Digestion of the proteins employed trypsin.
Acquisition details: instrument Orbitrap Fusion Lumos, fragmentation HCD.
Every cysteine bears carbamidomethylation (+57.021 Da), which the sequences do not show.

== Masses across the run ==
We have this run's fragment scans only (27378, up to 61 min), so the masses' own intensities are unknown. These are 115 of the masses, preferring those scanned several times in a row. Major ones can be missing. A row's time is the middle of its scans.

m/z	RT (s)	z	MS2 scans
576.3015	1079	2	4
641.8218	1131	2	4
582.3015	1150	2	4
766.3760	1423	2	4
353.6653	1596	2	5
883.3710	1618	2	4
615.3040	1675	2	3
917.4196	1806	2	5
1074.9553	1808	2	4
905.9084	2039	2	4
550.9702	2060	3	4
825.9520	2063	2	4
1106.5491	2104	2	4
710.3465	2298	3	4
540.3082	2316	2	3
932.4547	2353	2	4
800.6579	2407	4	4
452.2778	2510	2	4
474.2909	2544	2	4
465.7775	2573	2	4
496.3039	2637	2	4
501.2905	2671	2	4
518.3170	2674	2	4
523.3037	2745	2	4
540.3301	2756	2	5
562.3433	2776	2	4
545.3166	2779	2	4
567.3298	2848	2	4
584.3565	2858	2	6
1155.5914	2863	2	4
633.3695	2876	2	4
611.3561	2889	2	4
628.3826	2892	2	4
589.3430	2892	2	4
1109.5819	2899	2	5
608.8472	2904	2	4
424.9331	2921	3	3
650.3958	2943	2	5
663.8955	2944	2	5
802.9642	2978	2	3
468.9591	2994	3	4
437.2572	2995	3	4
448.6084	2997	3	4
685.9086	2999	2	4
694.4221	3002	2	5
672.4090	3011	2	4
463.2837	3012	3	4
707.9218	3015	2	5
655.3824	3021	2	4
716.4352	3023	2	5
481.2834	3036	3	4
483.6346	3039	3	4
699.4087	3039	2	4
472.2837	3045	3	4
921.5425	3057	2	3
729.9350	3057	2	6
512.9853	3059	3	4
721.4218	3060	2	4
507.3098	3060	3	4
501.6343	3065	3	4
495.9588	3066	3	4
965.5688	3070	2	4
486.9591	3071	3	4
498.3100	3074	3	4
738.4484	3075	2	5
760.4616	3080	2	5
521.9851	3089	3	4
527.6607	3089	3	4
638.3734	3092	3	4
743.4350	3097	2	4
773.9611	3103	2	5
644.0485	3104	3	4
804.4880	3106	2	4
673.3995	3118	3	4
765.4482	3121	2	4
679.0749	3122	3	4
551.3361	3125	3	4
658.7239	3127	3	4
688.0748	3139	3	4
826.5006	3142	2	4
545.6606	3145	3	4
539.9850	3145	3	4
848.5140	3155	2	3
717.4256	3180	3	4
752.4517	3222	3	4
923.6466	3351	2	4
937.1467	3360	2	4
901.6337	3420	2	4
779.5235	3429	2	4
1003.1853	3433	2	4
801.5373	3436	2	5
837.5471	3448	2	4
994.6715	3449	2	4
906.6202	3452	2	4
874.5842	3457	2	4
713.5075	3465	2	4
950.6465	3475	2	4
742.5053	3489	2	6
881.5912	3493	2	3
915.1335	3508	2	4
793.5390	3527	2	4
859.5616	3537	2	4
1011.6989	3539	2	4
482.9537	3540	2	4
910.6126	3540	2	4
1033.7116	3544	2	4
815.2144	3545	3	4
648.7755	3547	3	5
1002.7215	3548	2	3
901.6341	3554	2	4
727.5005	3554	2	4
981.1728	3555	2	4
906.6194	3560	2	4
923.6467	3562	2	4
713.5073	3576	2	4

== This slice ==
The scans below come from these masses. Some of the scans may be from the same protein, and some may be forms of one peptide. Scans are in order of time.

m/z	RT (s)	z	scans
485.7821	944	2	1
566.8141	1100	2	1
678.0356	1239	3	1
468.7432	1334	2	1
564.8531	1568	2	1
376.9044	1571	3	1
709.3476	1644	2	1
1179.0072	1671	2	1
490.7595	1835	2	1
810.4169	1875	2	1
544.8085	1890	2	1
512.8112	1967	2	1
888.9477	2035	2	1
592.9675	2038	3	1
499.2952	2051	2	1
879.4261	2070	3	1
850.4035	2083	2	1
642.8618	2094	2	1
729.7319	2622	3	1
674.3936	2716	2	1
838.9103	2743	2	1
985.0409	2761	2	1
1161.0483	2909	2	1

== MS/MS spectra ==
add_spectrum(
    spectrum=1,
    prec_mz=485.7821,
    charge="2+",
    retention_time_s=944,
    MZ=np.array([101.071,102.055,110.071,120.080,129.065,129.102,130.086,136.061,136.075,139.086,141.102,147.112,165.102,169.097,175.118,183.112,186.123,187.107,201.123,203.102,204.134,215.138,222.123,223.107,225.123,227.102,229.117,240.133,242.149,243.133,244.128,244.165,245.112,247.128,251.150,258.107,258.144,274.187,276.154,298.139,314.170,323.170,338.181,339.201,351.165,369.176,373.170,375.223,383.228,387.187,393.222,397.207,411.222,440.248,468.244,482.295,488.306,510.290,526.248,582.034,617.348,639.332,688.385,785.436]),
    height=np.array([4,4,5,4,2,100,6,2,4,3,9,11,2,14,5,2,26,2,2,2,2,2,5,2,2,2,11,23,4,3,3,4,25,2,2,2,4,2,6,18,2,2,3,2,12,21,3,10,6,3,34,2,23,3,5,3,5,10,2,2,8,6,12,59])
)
Labelled peaks: y1 +K at 147.112 | y2 +E at 276.154 | y3 +V at 375.223 | y4 +I at 488.306 | y5 +E at 617.348 | y6 +A at 688.385 | y7 +P at 785.436 | y7++ at 393.222 | b2 +GK at 186.123 | y1-H2O at 129.102 | y1-NH3 at 130.086 | y2-H2O at 258.144 | b2-NH3 at 169.097 | b7-H2O++ at 339.201 | int. PAE at 298.139 | int. AEI at 314.170 | int. PAEI at 411.222 | int. PAEIV at 510.290 | int. PAEIVE at 639.332 | imm E at 102.055
Proposed peptide: GKPAEIVEK 0.99

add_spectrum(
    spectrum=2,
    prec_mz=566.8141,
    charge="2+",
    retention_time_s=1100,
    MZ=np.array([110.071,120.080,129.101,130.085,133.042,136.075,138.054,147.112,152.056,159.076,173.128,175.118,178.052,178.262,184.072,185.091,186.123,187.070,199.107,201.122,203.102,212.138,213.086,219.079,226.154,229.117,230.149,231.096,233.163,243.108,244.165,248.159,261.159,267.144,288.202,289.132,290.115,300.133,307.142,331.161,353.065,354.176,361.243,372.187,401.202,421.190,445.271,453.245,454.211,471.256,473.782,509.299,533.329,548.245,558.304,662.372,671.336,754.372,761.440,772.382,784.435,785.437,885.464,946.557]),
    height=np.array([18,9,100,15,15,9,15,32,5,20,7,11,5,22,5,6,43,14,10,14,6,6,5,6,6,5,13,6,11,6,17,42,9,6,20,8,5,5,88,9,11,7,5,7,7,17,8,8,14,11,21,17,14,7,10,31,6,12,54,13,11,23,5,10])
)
Labelled peaks: y1 +K at 147.112 | y2 +T at 248.159 | y3 +I at 361.243 | y5 +AT at 533.329 | y6 +E at 662.372 | y7 +V at 761.440 | y8++ +K at 445.271 | y9 +G at 946.557 | y9++ at 473.782 | y10++ +A at 509.299 | b2 +DA at 187.070 | b4 +GK at 372.187 | b5 +V at 471.256 | b7 +EA at 671.336 | b8 +T at 772.382 | b9 +I at 885.464 | y1-H2O at 129.101 | y1-NH3 at 130.085 | y2-H2O at 230.149 | b4-H2O at 354.176 | b5-H2O at 453.245 | b8-H2O at 754.372 | a2 at 159.076 | parent-NH3++ at 558.304 | int. VEAT at 401.202
Proposed peptide: DAGKVEATITK 0.99

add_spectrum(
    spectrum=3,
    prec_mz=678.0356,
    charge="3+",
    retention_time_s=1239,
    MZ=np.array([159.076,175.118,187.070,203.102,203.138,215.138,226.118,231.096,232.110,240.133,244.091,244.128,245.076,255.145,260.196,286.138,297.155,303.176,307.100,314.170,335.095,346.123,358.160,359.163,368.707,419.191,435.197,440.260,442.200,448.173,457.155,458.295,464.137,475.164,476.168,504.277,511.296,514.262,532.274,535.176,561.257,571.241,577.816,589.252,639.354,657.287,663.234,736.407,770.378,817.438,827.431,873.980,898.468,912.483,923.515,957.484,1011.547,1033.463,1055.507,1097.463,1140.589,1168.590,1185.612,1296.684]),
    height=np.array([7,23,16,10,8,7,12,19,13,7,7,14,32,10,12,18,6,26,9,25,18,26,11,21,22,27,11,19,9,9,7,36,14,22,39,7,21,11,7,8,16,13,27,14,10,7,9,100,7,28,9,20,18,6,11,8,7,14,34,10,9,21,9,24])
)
Labelled peaks: y1 +R at 175.118 | y4 +PAP at 440.260 | y5 +A at 511.296 | y6 +Q at 639.354 | y7 +P at 736.407 | y7++ at 368.707 | y15++ at 817.438 | y16++ +I at 873.980 | y17++ +V at 923.515 | b2 +GE at 187.070 | b3 +V at 286.138 | b10 at 1055.507 | b11 +L at 1168.590 | b12 +K at 1296.684 | y2-NH3 at 255.145 | a2 at 159.076 | a11 at 1140.589 | int. APA at 240.133 | int. PQA at 297.155
Proposed peptide: GEVIGGRQEELKPQAPAPR 0.99

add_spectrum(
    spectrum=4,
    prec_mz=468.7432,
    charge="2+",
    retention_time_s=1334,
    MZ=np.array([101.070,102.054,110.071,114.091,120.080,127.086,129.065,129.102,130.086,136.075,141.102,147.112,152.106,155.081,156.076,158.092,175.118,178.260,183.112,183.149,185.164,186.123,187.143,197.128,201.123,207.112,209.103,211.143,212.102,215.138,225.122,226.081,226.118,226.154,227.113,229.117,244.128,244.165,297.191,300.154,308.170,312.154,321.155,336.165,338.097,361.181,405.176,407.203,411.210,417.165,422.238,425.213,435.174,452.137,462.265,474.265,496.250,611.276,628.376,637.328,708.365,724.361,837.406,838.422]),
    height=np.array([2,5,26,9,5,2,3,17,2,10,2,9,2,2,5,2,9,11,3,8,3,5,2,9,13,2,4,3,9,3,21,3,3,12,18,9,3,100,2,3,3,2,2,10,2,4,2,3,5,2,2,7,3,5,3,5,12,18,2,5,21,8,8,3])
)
Labelled peaks: y1 +R at 175.118 | y3 +GE at 361.181 | y4 +L at 474.265 | y5 +Y at 637.328 | y6 +A at 708.365 | y7 +E at 837.406 | b2 +VE at 229.117 | b3 +A at 300.154 | y1-NH3 at 158.092 | a2 at 201.123 | imm E at 102.054 | imm Y at 136.075
Proposed peptide: VEAYLGER 0.95

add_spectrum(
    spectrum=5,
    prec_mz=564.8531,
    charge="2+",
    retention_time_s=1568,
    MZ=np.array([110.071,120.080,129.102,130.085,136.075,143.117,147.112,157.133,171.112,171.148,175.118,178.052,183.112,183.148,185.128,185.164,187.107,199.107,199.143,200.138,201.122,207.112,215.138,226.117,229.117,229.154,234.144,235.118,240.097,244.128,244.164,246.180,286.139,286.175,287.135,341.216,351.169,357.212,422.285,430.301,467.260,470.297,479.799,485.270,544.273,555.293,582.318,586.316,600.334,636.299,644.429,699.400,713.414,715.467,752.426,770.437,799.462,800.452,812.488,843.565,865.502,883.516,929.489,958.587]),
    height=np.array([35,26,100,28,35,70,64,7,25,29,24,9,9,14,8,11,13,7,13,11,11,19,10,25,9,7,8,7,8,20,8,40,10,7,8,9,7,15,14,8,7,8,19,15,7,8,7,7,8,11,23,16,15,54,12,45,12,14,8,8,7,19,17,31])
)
Labelled peaks: y1 +K at 147.112 | y2 +V at 246.180 | y4 +AI at 430.301 | y6 +TI at 644.429 | y7 +A at 715.467 | y8 +K at 843.565 | y8++ at 422.285 | y9 +D at 958.587 | y9++ at 479.799 | b2 +GI at 171.112 | b3 +D at 286.139 | b5 +KA at 485.270 | b6 +T at 586.316 | b7 +I at 699.400 | b8 +A at 770.437 | b9 +I at 883.516 | y1-H2O at 129.102 | y1-NH3 at 130.085 | y2-NH3 at 229.154 | b5-H2O at 467.260 | b8-H2O at 752.426 | b9-H2O at 865.502 | a2 at 143.117 | int. IA-CO at 157.133 | int. IA at 185.128 | int. KA at 200.138 | int. ID-CO at 201.122 | int. TI at 215.138 | int. ID at 229.117 | int. DK at 244.128 | int. ATI at 286.175 | int. IDK at 357.212
Proposed peptide: GIDKATIAIVK 0.99

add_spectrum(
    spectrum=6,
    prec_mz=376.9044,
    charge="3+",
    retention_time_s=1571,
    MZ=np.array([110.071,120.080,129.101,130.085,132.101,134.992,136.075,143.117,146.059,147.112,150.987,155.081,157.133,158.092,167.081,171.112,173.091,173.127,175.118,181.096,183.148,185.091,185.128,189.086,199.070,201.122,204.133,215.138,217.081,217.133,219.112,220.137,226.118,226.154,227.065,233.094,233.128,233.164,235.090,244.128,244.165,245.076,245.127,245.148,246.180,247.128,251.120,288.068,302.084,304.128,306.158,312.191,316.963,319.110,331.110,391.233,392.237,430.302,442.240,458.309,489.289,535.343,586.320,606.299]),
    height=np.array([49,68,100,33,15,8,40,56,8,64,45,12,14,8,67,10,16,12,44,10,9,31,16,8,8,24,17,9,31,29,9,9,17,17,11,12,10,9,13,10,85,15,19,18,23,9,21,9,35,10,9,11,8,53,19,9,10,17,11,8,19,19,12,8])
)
Same neutral mass as scan 5, in a different charge state and at about the same time. The peaks in common include scan 5's b2, b6, y1, y2 and y4.
Labelled peaks: y1 +K at 147.112 | y2 +V at 246.180 | y4 +AI at 430.302 | b2 +GI at 171.112 | b6 at 586.320 | y1-H2O at 129.101 | y1-NH3 at 130.085 | a2 at 143.117
Proposed peptide: GIDKATIAIVK 0.90

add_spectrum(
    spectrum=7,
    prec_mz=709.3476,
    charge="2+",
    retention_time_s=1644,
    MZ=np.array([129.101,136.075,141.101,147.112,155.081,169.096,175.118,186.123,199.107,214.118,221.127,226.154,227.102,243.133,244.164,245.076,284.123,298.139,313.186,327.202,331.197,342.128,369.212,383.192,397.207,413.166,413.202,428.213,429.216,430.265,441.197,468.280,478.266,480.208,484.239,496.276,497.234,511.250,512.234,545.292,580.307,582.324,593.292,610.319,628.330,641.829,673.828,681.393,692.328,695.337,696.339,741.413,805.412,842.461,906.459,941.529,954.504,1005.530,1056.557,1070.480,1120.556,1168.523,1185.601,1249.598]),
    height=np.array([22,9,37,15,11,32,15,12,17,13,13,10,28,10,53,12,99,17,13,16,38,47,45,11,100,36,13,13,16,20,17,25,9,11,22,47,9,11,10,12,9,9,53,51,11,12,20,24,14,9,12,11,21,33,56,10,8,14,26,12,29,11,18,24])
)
Labelled peaks: y1 +K at 147.112 | y2 +P at 244.164 | y3 +S at 331.197 | y4 +V at 430.265 | y5 +D at 545.292 | y6 +M(+15.99) at 692.328 | y7 +L at 805.412 | y8 +T at 906.459 | y9 +V at 1005.530 | y10 +D at 1120.556 | y11 +E at 1249.598 | y12++ +P at 673.828 | b2 +AP at 169.096 | b3 +E at 298.139 | b4 +D at 413.166 | b5 +V at 512.234 | y1-H2O at 129.101 | y2-H2O at 226.154 | y3-H2O at 313.186 | y6-CH4SO at 628.330 | y7-CH4SO at 741.413 | y8-CH4SO at 842.461 | y9-CH4SO at 941.529 | y10-CH4SO at 1056.557 | y11-CH4SO at 1185.601 | y12-CH4SO++ at 641.829 | a2 at 141.101 | a5 at 484.239 | int. PED at 342.128 | int. PEDV at 441.197
Proposed peptide: APEDVTLM(+15.99)DVSPK 0.99

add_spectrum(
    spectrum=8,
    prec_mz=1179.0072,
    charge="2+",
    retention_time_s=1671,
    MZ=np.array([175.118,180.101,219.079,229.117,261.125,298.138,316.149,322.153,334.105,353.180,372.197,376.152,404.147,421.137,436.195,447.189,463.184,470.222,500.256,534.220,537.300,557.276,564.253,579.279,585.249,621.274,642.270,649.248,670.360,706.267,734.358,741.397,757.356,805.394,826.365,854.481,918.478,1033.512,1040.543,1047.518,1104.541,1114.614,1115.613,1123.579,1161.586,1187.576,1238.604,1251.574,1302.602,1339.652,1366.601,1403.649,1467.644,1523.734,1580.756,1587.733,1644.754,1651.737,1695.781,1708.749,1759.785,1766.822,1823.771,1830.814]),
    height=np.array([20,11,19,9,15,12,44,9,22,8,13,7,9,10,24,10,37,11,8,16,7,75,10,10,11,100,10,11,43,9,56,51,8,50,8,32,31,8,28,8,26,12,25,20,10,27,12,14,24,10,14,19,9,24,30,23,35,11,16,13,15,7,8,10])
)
Labelled peaks: y1 +R at 175.118 | y11 at 1251.574 | y12 +D at 1366.601 | y13 +T at 1467.644 | y15 +PS at 1651.737 | y15++ at 826.365 | y16 +G at 1708.749 | y17 +D at 1823.771 | b3 +SDI at 316.149 | b4 +M(+15.99) at 463.184 | b5 +A at 534.220 | b6 +D at 649.248 | b7 +G at 706.267 | b3-H2O at 298.138 | b5-CH4SO at 470.222 | b6-CH4SO at 585.249 | b7-CH4SO at 642.270
Proposed peptide: SDIM(+15.99)ADGPSTDM(+31.99)GELALGQNMR 0.25 / SDIM(+15.99)ADGPSTDMGELALGQNM(+31.99)R 0.15
These differ only in where the modification sits.

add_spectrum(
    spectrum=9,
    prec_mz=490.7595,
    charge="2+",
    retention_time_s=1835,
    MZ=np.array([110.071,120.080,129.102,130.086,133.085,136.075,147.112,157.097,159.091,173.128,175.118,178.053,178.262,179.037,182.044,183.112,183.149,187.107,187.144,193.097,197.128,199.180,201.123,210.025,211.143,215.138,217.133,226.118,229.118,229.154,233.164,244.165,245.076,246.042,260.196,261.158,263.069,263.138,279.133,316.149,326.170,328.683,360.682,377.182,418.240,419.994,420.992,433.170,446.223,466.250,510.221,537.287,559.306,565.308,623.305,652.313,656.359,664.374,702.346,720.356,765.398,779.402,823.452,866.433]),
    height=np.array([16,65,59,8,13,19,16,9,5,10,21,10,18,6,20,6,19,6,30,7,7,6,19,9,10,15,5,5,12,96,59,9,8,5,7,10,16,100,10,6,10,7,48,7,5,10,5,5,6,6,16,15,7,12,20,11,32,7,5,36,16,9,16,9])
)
Labelled peaks: y1 +K at 147.112 | y4 +DM(+15.99)T at 510.221 | y5 +L at 623.305 | y6 +P at 720.356 | y6++ at 360.682 | b2 +FL at 261.158 | y1-H2O at 129.102 | y1-NH3 at 130.086 | y3-H2O at 377.182 | y4-CH4SO at 446.223 | y5-CH4SO at 559.306 | y6-CH4SO at 656.359 | y6-H2O at 702.346 | y6-CH4SO++ at 328.683 | a2 at 233.164 | int. PLD at 326.170 | imm F at 120.080
Proposed peptide: FLPLDM(+15.99)TK 0.98

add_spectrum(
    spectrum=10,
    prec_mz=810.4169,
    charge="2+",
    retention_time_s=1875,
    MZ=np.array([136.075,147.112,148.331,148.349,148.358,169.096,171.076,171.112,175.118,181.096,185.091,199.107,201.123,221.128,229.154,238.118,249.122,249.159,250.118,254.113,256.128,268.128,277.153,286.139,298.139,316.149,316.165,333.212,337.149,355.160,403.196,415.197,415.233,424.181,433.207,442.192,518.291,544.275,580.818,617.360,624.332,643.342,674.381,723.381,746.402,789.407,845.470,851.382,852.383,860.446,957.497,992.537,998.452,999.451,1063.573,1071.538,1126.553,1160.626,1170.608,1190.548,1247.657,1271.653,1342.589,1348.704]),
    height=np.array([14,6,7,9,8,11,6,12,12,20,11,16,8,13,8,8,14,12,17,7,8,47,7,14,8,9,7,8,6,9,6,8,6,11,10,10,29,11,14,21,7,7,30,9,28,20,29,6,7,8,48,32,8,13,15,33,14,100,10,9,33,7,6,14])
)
Labelled peaks: y1 +K at 147.112 | y3 +SV at 333.212 | y5 +GQ at 518.291 | y6 +V at 617.360 | y7 +E at 746.402 | y8 +V at 845.470 | y9 +F at 992.537 | y10 +A at 1063.573 | y11 +P at 1160.626 | y11++ at 580.818 | y12 +S at 1247.657 | y12++ at 624.332 | y13 +T at 1348.704 | y14++ +P at 723.381 | y2-NH3 at 229.154 | b3-H2O at 254.113 | b4-H2O at 355.160 | b5-H2O at 442.192 | int. SPA-H2O at 238.118 | int. SPA at 256.128 | int. SPT-H2O at 268.128 | int. SPT at 286.139 | int. PAF at 316.165 | int. SPAF at 403.196 | int. PAFV at 415.233 | int. PAFVE at 544.275 | int. PAFVEV at 643.342
Proposed peptide: SSPTSPAFVEVGQSVK 0.99

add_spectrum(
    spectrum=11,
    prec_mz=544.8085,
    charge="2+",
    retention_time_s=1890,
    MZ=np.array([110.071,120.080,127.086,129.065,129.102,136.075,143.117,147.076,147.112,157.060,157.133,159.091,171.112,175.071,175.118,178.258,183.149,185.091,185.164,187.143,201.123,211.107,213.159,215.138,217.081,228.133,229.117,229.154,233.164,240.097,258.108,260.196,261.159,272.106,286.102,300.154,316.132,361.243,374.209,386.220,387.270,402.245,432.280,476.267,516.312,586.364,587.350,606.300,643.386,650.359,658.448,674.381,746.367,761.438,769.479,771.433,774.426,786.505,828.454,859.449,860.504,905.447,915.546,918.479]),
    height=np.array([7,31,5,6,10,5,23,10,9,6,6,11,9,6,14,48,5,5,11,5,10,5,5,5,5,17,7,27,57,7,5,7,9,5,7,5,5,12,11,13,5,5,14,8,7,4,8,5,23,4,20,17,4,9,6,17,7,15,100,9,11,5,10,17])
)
Labelled peaks: y1 +R at 175.118 | y3 +VI at 387.270 | y4 +E at 516.312 | y5 +A at 587.350 | y6 +S at 674.381 | y7 +P at 771.433 | y7++ at 386.220 | y8 +G at 828.454 | b2 +FI at 261.159 | a2 at 233.164 | int. AEV at 300.154 | imm F at 120.080
Proposed peptide: FIGPSAEVIR 0.99
Likely interfering peptide: SSEQILATLK (2+, m/z 545.31): y1 at 147.112 | b2 at 175.071 | y2 at 260.196 | y3 at 361.243 | y4 at 432.280 | y6 at 658.448 | y7 at 786.505 | y8 at 915.546

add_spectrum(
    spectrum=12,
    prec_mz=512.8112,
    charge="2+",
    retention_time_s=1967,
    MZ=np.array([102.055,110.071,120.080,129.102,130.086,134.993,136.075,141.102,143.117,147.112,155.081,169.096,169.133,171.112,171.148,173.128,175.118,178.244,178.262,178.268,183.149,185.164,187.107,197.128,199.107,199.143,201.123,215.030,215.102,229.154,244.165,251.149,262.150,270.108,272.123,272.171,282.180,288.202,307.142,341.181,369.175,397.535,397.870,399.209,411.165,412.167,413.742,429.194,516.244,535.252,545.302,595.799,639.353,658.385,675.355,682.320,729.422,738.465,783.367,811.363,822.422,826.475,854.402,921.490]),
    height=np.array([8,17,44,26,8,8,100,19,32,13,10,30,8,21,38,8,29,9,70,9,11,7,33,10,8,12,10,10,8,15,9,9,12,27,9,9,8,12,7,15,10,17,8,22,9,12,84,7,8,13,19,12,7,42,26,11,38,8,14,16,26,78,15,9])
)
Labelled peaks: y1 +R at 175.118 | y2 +L at 288.202 | y4 +QE at 545.302 | y5 +L at 658.385 | y6 +A at 729.422 | y7 +P at 826.475 | y7++ at 413.742 | b2 +VV at 199.143 | a2 at 171.148 | int. PAL at 282.180 | imm E at 102.055
Proposed peptide: VVPALQELR 0.99

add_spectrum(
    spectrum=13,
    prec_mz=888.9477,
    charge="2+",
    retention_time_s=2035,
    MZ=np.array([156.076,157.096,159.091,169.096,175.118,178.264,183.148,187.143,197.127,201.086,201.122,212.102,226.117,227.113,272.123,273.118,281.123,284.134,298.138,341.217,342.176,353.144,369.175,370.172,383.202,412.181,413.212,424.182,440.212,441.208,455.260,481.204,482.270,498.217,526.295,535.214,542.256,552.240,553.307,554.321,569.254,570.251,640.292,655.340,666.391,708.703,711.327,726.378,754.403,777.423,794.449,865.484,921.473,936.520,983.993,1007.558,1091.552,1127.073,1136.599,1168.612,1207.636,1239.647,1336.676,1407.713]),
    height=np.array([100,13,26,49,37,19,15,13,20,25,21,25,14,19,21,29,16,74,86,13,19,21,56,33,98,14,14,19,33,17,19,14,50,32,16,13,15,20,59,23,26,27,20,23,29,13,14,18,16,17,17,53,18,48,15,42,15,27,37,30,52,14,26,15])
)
Labelled peaks: y1 +H at 156.076 | y2 +A at 227.113 | y3 +G at 284.134 | y4 +V at 383.202 | y5 +V at 482.270 | y6 +A at 553.307 | y7 +I at 666.391 | y8 +Q at 794.449 | y9 +A at 865.484 | y10 +A at 936.520 | y11 +A at 1007.558 | y12 +E at 1136.599 | y13 +A at 1207.636 | y14 +E at 1336.676 | y15 +A at 1407.713 | b3 +ASN at 273.118 | b4 +P at 370.172 | b5 +A at 441.208 | b6 +E at 570.251 | y8-NH3 at 777.423 | b4-NH3 at 353.144 | b5-NH3 at 424.182 | b6-H2O at 552.240 | a4 at 342.176 | a5 at 413.212 | a6 at 542.256 | int. VG at 157.096 | int. PA at 169.096 | int. AE at 201.086 | int. NP at 212.102 | int. AEA at 272.123 | int. PAE at 298.138 | int. PAEA at 369.175 | int. NPAE at 412.181 | int. PAEAE at 498.217 | int. PAEAEA at 569.254
Proposed peptide: ASNPAEAEAAAQIAVVGAH 0.99

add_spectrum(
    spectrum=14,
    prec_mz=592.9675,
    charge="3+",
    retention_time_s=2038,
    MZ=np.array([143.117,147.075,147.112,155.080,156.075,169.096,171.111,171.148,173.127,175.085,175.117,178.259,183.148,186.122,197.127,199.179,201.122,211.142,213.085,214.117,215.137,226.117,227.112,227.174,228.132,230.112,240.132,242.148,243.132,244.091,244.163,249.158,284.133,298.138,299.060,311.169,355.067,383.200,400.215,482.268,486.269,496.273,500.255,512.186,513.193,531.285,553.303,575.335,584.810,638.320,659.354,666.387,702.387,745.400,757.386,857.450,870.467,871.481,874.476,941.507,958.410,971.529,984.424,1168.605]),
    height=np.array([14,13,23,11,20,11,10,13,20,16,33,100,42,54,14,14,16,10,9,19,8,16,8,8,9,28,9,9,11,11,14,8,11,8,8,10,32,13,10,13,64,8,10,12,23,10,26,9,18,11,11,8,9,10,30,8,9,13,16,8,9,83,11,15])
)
The same neutral mass as scan 13, in a different charge state and at about the same time. Recurring here: that scan's y1, y2, y3, y4, y5, y6 and y7.
Labelled peaks: y1 +H at 156.075 | y2 +A at 227.112 | y3 +G at 284.133 | y4 +V at 383.200 | y5 +V at 482.268 | y6 +A at 553.303 | y7 +I at 666.387
Proposed peptide: ASNPAEAEAAAQIAVVGAH 0.90

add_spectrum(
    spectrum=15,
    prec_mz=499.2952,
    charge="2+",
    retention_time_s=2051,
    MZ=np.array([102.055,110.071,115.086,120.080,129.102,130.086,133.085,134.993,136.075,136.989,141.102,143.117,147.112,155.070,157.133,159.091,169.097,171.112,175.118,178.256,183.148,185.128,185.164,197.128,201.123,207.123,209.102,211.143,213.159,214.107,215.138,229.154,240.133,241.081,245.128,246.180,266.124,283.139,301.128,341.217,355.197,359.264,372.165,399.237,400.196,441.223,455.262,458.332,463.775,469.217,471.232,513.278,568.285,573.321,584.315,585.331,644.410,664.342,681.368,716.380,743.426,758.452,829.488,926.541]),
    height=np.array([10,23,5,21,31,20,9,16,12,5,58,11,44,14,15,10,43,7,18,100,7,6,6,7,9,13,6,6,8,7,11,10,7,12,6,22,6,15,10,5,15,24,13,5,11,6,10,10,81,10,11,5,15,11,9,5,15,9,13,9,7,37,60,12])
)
Labelled peaks: y1 +K at 147.112 | y2 +V at 246.180 | y3 +L at 359.264 | y4 +V at 458.332 | y5 +W at 644.410 | y6 +N at 758.452 | y7 +A at 829.488 | y8 +P at 926.541 | y8++ at 463.775 | b2 +AP at 169.097 | b3 +A at 240.133 | y1-H2O at 129.102 | y1-NH3 at 130.086 | y2-NH3 at 229.154 | y8-NH3++ at 455.262 | a2 at 141.102 | int. VL-CO at 185.164 | int. VL at 213.159 | int. PAN at 283.139 | int. NW at 301.128 | int. ANW at 372.165 | int. WVL at 399.237 | int. NWV at 400.196 | int. PANW at 469.217 | int. ANWV at 471.232 | int. NWVL at 513.278 | int. PANWV at 568.285 | int. PANWVL at 681.368 | imm W at 159.091
Proposed peptide: APANWVLVK 0.99

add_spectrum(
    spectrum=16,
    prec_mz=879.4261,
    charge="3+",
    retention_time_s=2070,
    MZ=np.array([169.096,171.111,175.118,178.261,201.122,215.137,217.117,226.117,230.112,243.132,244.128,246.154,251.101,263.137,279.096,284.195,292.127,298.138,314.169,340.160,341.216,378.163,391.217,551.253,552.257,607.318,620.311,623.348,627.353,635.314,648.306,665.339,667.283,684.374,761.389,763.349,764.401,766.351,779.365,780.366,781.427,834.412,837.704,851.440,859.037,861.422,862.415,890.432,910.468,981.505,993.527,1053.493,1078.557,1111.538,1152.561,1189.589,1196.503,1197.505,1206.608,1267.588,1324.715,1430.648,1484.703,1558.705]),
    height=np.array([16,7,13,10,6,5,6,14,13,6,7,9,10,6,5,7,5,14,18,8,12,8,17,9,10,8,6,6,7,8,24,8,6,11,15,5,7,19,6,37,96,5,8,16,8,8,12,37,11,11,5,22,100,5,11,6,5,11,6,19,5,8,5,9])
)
Labelled peaks: y1 +R at 175.118 | y5 at 627.353 | y6 +G at 684.374 | y7 +P at 781.427 | y7++ at 391.217 | y8 +E at 910.468 | y9 +A at 981.505 | y10 +P at 1078.557 | y11 +Q at 1206.608 | y13 +DY at 1484.703 | b7 at 648.306 | b8 +L at 761.389 | b9 +E at 890.432 | b10 +Y at 1053.493 | b11 +V at 1152.561 | b12 +D at 1267.588 | b13 +Y at 1430.648 | b14 +Q at 1558.705 | y7-NH3 at 764.401 | y11-NH3 at 1189.589 | a7 at 620.311 | int. PA at 169.096 | int. LE-CO at 215.137 | int. QP at 226.117 | int. LE at 243.132 | int. DY-CO at 251.101 | int. YV at 263.137 | int. DY at 279.096 | int. YQ at 292.127 | int. PAE at 298.138 | int. YVD at 378.163 | int. PGPQQV at 607.318
Proposed peptide: AHGGPEVLEYVDYQPAEPGPQQVR 0.99

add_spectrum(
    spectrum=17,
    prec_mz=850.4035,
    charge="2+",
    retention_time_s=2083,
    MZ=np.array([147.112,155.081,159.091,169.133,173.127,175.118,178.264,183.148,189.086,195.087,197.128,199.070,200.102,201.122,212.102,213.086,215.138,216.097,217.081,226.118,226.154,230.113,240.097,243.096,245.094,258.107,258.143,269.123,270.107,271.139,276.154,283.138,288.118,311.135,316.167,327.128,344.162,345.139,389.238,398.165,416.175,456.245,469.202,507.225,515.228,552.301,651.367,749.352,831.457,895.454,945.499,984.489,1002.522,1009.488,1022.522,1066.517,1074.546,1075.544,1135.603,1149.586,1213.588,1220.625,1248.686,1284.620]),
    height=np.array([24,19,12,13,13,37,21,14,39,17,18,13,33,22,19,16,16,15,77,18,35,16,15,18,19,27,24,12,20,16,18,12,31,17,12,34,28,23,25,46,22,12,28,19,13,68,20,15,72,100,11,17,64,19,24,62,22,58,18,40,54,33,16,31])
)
Labelled peaks: y1 +K at 147.112 | y2 +E at 276.154 | y3 +L at 389.238 | y4 +Y at 552.301 | y5 +V at 651.367 | y7 +PM(+15.99) at 895.454 | y8 +N at 1009.488 | y9 +G at 1066.517 | y10 +F at 1213.588 | y11 +A at 1284.620 | b2 +SE at 217.081 | b3 +A at 288.118 | b4 +G at 345.139 | b5 +A at 416.175 | y2-H2O at 258.143 | y7-CH4SO at 831.457 | y8-CH4SO at 945.499 | y9-CH4SO at 1002.522 | y10-CH4SO at 1149.586 | y11-CH4SO at 1220.625 | b2-H2O at 199.070 | b3-H2O at 270.107 | b4-H2O at 327.128 | b5-H2O at 398.165 | b6-H2O at 469.202 | a2 at 189.086 | int. AGA at 200.102 | int. NP at 212.102 | int. EAG-H2O at 240.097 | int. PM(+15.99) at 245.094 | int. EAG at 258.107 | int. GNP at 269.123 | int. AGAA at 271.139 | int. PM(+15.99)V at 344.162 | int. PM(+15.99)VY at 507.225 | int. PM(+15.99)VYLE at 749.352
Proposed peptide: SEAGAAFGNPM(+15.99)VYLEK 0.99

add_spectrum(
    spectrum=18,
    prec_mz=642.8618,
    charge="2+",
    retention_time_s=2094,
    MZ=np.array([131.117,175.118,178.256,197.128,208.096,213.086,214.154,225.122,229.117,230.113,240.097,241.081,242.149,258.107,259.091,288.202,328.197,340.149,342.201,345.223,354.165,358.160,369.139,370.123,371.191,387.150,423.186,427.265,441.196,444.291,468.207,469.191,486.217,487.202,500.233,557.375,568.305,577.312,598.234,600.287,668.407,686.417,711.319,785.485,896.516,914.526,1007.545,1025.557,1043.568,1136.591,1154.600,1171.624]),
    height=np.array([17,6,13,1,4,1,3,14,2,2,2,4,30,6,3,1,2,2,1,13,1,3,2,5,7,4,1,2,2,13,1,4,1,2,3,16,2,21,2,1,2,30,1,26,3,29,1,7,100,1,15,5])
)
Labelled peaks: y1 +R at 175.118 | y2 +L at 288.202 | y3 +G at 345.223 | y4 +V at 444.291 | y5 +I at 557.375 | y6 +E at 686.417 | y7 +V at 785.485 | y8 +E at 914.526 | y9 +E at 1043.568 | y10 +Q at 1171.624 | b2 +IQ at 242.149 | b3 +E at 371.191 | b4 +E at 500.233 | y3-NH3 at 328.197 | y4-NH3 at 427.265 | y6-H2O at 668.407 | y8-H2O at 896.516 | y9-H2O at 1025.557 | y10-NH3 at 1154.600 | y10-H2O++ at 577.312 | b2-NH3 at 225.122 | b3-NH3 at 354.165 | b6-NH3 at 711.319 | a2 at 214.154 | int. EV at 229.117 | int. QE-CO at 230.113 | int. QE-H2O at 240.097 | int. EE-H2O at 241.081 | int. QE at 258.107 | int. EE at 259.091 | int. EEV-H2O at 340.149 | int. VEI at 342.201 | int. EEV at 358.160 | int. QEE-H2O at 369.139 | int. QEE at 387.150 | int. QEEV at 486.217 | int. EEVE at 487.202
Proposed peptide: IQEEVEIVGLR 0.99

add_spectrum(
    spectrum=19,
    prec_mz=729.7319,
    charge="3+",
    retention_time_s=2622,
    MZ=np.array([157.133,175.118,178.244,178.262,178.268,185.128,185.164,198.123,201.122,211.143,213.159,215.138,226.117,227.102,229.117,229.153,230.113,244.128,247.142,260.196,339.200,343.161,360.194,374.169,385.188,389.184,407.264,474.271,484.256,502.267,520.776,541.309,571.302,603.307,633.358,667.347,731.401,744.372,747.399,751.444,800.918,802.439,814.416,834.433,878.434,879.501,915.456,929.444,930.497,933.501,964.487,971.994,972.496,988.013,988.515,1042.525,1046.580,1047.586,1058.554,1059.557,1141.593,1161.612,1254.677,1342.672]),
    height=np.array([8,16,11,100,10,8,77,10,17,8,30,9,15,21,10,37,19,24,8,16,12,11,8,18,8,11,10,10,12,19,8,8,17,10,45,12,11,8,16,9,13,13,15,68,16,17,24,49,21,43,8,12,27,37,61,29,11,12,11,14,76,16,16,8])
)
Labelled peaks: -
Proposed peptide: not identified

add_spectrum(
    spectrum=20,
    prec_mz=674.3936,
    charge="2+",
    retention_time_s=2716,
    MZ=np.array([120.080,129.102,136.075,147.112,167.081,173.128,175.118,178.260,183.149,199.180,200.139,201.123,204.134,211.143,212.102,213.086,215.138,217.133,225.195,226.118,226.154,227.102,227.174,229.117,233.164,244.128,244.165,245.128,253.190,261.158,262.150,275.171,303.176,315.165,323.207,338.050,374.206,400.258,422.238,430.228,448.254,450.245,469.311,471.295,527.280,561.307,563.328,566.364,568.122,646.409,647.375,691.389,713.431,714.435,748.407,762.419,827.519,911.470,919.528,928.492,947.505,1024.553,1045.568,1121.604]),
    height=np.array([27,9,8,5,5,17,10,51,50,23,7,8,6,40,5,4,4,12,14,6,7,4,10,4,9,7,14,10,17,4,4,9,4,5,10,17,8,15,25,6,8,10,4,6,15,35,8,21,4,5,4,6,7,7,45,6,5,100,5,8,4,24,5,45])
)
Labelled peaks: y1 +R at 175.118 | y2 +Q at 303.176 | y3 +F at 450.245 | y4 +I at 563.328 | y5 +Q at 691.389 | y6 +G at 748.407 | y7 +Y at 911.470 | y8 +L at 1024.553 | y9 +P at 1121.604 | y9++ at 561.307 | b2 +LL at 227.174 | a2 at 199.180 | int. LP-CO at 183.149 | int. LP at 211.143 | int. IF-CO at 233.164 | int. IF at 261.158 | int. PLY at 374.206 | imm F at 120.080 | imm Y at 136.075
Proposed peptide: LLPLYGQIFQR 0.99

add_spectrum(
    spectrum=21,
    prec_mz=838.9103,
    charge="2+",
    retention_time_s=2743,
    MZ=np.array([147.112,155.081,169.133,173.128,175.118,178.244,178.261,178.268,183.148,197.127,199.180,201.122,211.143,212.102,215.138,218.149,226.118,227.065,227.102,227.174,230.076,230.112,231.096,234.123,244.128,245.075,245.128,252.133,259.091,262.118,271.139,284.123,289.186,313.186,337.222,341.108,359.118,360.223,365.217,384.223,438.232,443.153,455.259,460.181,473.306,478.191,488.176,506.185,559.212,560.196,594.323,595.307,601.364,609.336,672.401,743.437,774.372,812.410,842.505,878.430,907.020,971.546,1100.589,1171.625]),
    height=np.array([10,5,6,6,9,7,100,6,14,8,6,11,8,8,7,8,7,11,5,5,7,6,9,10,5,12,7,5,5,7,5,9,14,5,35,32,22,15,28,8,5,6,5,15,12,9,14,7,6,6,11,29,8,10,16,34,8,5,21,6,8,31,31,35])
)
Labelled peaks: y1 +K at 147.112 | y2 +A at 218.149 | y3 +A at 289.186 | y4 +A at 360.223 | y5 +L at 473.306 | y6 +Q at 601.364 | y7 +A at 672.401 | y8 +A at 743.437 | y9 +V at 842.505 | y10 +E at 971.546 | y11 +E at 1100.589 | y12 +A at 1171.625 | b2 +ED at 245.075 | b3 +N at 359.118 | b4 +F at 506.185 | y2-NH3 at 201.122 | b2-H2O at 227.065 | b3-H2O at 341.108 | b4-H2O at 488.176 | b5-H2O at 559.212 | b5-NH3 at 560.196 | a4 at 478.191 | int. DN at 230.076 | int. EE-CO at 231.096 | int. NF-CO at 234.123 | int. EE at 259.091 | int. NF at 262.118 | int. AAQ at 271.139 | int. AQL at 313.186 | int. AAQL at 384.223
Proposed peptide: EDNFAEEVAAQLAAAK 0.99

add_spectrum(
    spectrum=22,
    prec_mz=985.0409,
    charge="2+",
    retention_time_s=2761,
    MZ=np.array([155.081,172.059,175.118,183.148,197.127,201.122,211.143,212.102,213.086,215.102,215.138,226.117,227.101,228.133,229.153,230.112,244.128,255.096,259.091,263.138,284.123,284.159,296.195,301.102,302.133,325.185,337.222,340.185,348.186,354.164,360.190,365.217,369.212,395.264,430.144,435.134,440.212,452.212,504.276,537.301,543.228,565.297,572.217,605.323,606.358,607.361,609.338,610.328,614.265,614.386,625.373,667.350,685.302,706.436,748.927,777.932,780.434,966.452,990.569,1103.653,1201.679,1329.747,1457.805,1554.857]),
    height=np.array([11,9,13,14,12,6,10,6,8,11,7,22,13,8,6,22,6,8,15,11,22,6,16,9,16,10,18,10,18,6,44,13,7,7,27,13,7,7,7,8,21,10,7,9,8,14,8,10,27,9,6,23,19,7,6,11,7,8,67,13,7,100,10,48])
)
Labelled peaks: y1 +R at 175.118 | y6 at 610.328 | y7 +G at 667.350 | y8 +L at 780.434 | y10 +PL at 990.569 | y11 +L at 1103.653 | y13 +PE at 1329.747 | y15 +GA at 1457.805 | y16 +P at 1554.857 | y16++ at 777.932 | b2 +VD at 215.102 | b3 +S at 302.133 | b3-H2O at 284.123 | int. PGA at 226.117 | int. PEL at 340.185 | int. LGPP at 365.217 | int. PGAPE at 452.212 | int. PGAPEL at 565.297
Proposed peptide: VDSLPGAPELPLLGPPSGPR 0.99

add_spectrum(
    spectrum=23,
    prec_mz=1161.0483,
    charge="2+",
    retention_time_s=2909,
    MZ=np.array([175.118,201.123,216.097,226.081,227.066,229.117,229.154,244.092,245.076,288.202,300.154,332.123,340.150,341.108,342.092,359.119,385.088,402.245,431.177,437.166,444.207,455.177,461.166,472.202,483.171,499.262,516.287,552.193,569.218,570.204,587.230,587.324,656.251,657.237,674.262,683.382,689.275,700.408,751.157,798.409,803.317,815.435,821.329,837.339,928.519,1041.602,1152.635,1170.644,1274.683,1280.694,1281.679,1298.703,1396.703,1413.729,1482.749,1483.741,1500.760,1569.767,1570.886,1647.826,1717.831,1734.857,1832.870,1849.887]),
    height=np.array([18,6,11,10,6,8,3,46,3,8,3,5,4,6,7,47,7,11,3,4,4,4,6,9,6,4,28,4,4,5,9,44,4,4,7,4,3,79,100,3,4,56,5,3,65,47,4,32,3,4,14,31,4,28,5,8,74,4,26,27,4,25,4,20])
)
Labelled peaks: y1 +R at 175.118 | y2 +L at 288.202 | y3 +N at 402.245 | y4 +N at 516.287 | y5 +A at 587.324 | y6 +L at 700.408 | y7 +D at 815.435 | y8 +L at 928.519 | y9 +I at 1041.602 | y10 +E at 1170.644 | y11 +Q at 1298.703 | y12 +D at 1413.729 | y13 +S at 1500.760 | y14 +F at 1647.826 | y15 +S at 1734.857 | y16 +D at 1849.887 | b2 +NE at 244.092 | b3 +D at 359.119 | b4 +L at 472.202 | b5 +D at 587.230 | b6 +S at 674.262 | b7 +F at 821.329 | y4-NH3 at 499.262 | y6-NH3 at 683.382 | y7-NH3 at 798.409 | y10-H2O at 1152.635 | y11-H2O at 1280.694 | y11-NH3 at 1281.679 | y12-NH3 at 1396.703 | y13-H2O at 1482.749 | y13-NH3 at 1483.741 | y15-NH3 at 1717.831 | y16-NH3 at 1832.870 | b2-H2O at 226.081 | b2-NH3 at 227.066 | b3-H2O at 341.108 | b3-NH3 at 342.092 | b4-NH3 at 455.177 | b5-H2O at 569.218 | b5-NH3 at 570.204 | b6-H2O at 656.251 | b6-NH3 at 657.237 | b7-H2O at 803.317 | a2 at 216.097 | a4 at 444.207 | int. DL-CO at 201.123 | int. DL at 229.117 | int. ED at 245.076 | int. DLA at 300.154 | int. DLDS at 431.177 | int. DSFS at 437.166
Proposed peptide: NEDLDSFSDQEILDLANNLR 0.99

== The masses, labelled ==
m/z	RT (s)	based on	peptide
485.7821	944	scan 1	GKPAEIVEK
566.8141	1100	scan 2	DAGKVEATITK
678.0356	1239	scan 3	GEVIGGRQEELKPQAPAPR
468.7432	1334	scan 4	VEAYLGER
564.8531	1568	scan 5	GIDKATIAIVK
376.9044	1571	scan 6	GIDKATIAIVK
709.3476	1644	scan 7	APEDVTLM(+15.99)DVSPK
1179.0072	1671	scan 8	SDIM(+15.99)ADGPSTDM(+31.99)GELALGQNMR (only a guess)
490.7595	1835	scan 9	FLPLDM(+15.99)TK
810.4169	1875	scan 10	SSPTSPAFVEVGQSVK
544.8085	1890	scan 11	FIGPSAEVIR
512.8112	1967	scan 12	VVPALQELR
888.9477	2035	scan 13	ASNPAEAEAAAQIAVVGAH
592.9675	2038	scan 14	ASNPAEAEAAAQIAVVGAH
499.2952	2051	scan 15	APANWVLVK
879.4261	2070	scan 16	AHGGPEVLEYVDYQPAEPGPQQVR
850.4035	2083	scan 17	SEAGAAFGNPM(+15.99)VYLEK
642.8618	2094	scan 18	IQEEVEIVGLR
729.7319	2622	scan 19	unknown
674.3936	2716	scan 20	LLPLYGQIFQR
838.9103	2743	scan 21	EDNFAEEVAAQLAAAK
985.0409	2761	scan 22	VDSLPGAPELPLLGPPSGPR
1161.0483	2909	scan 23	NEDLDSFSDQEILDLANNLR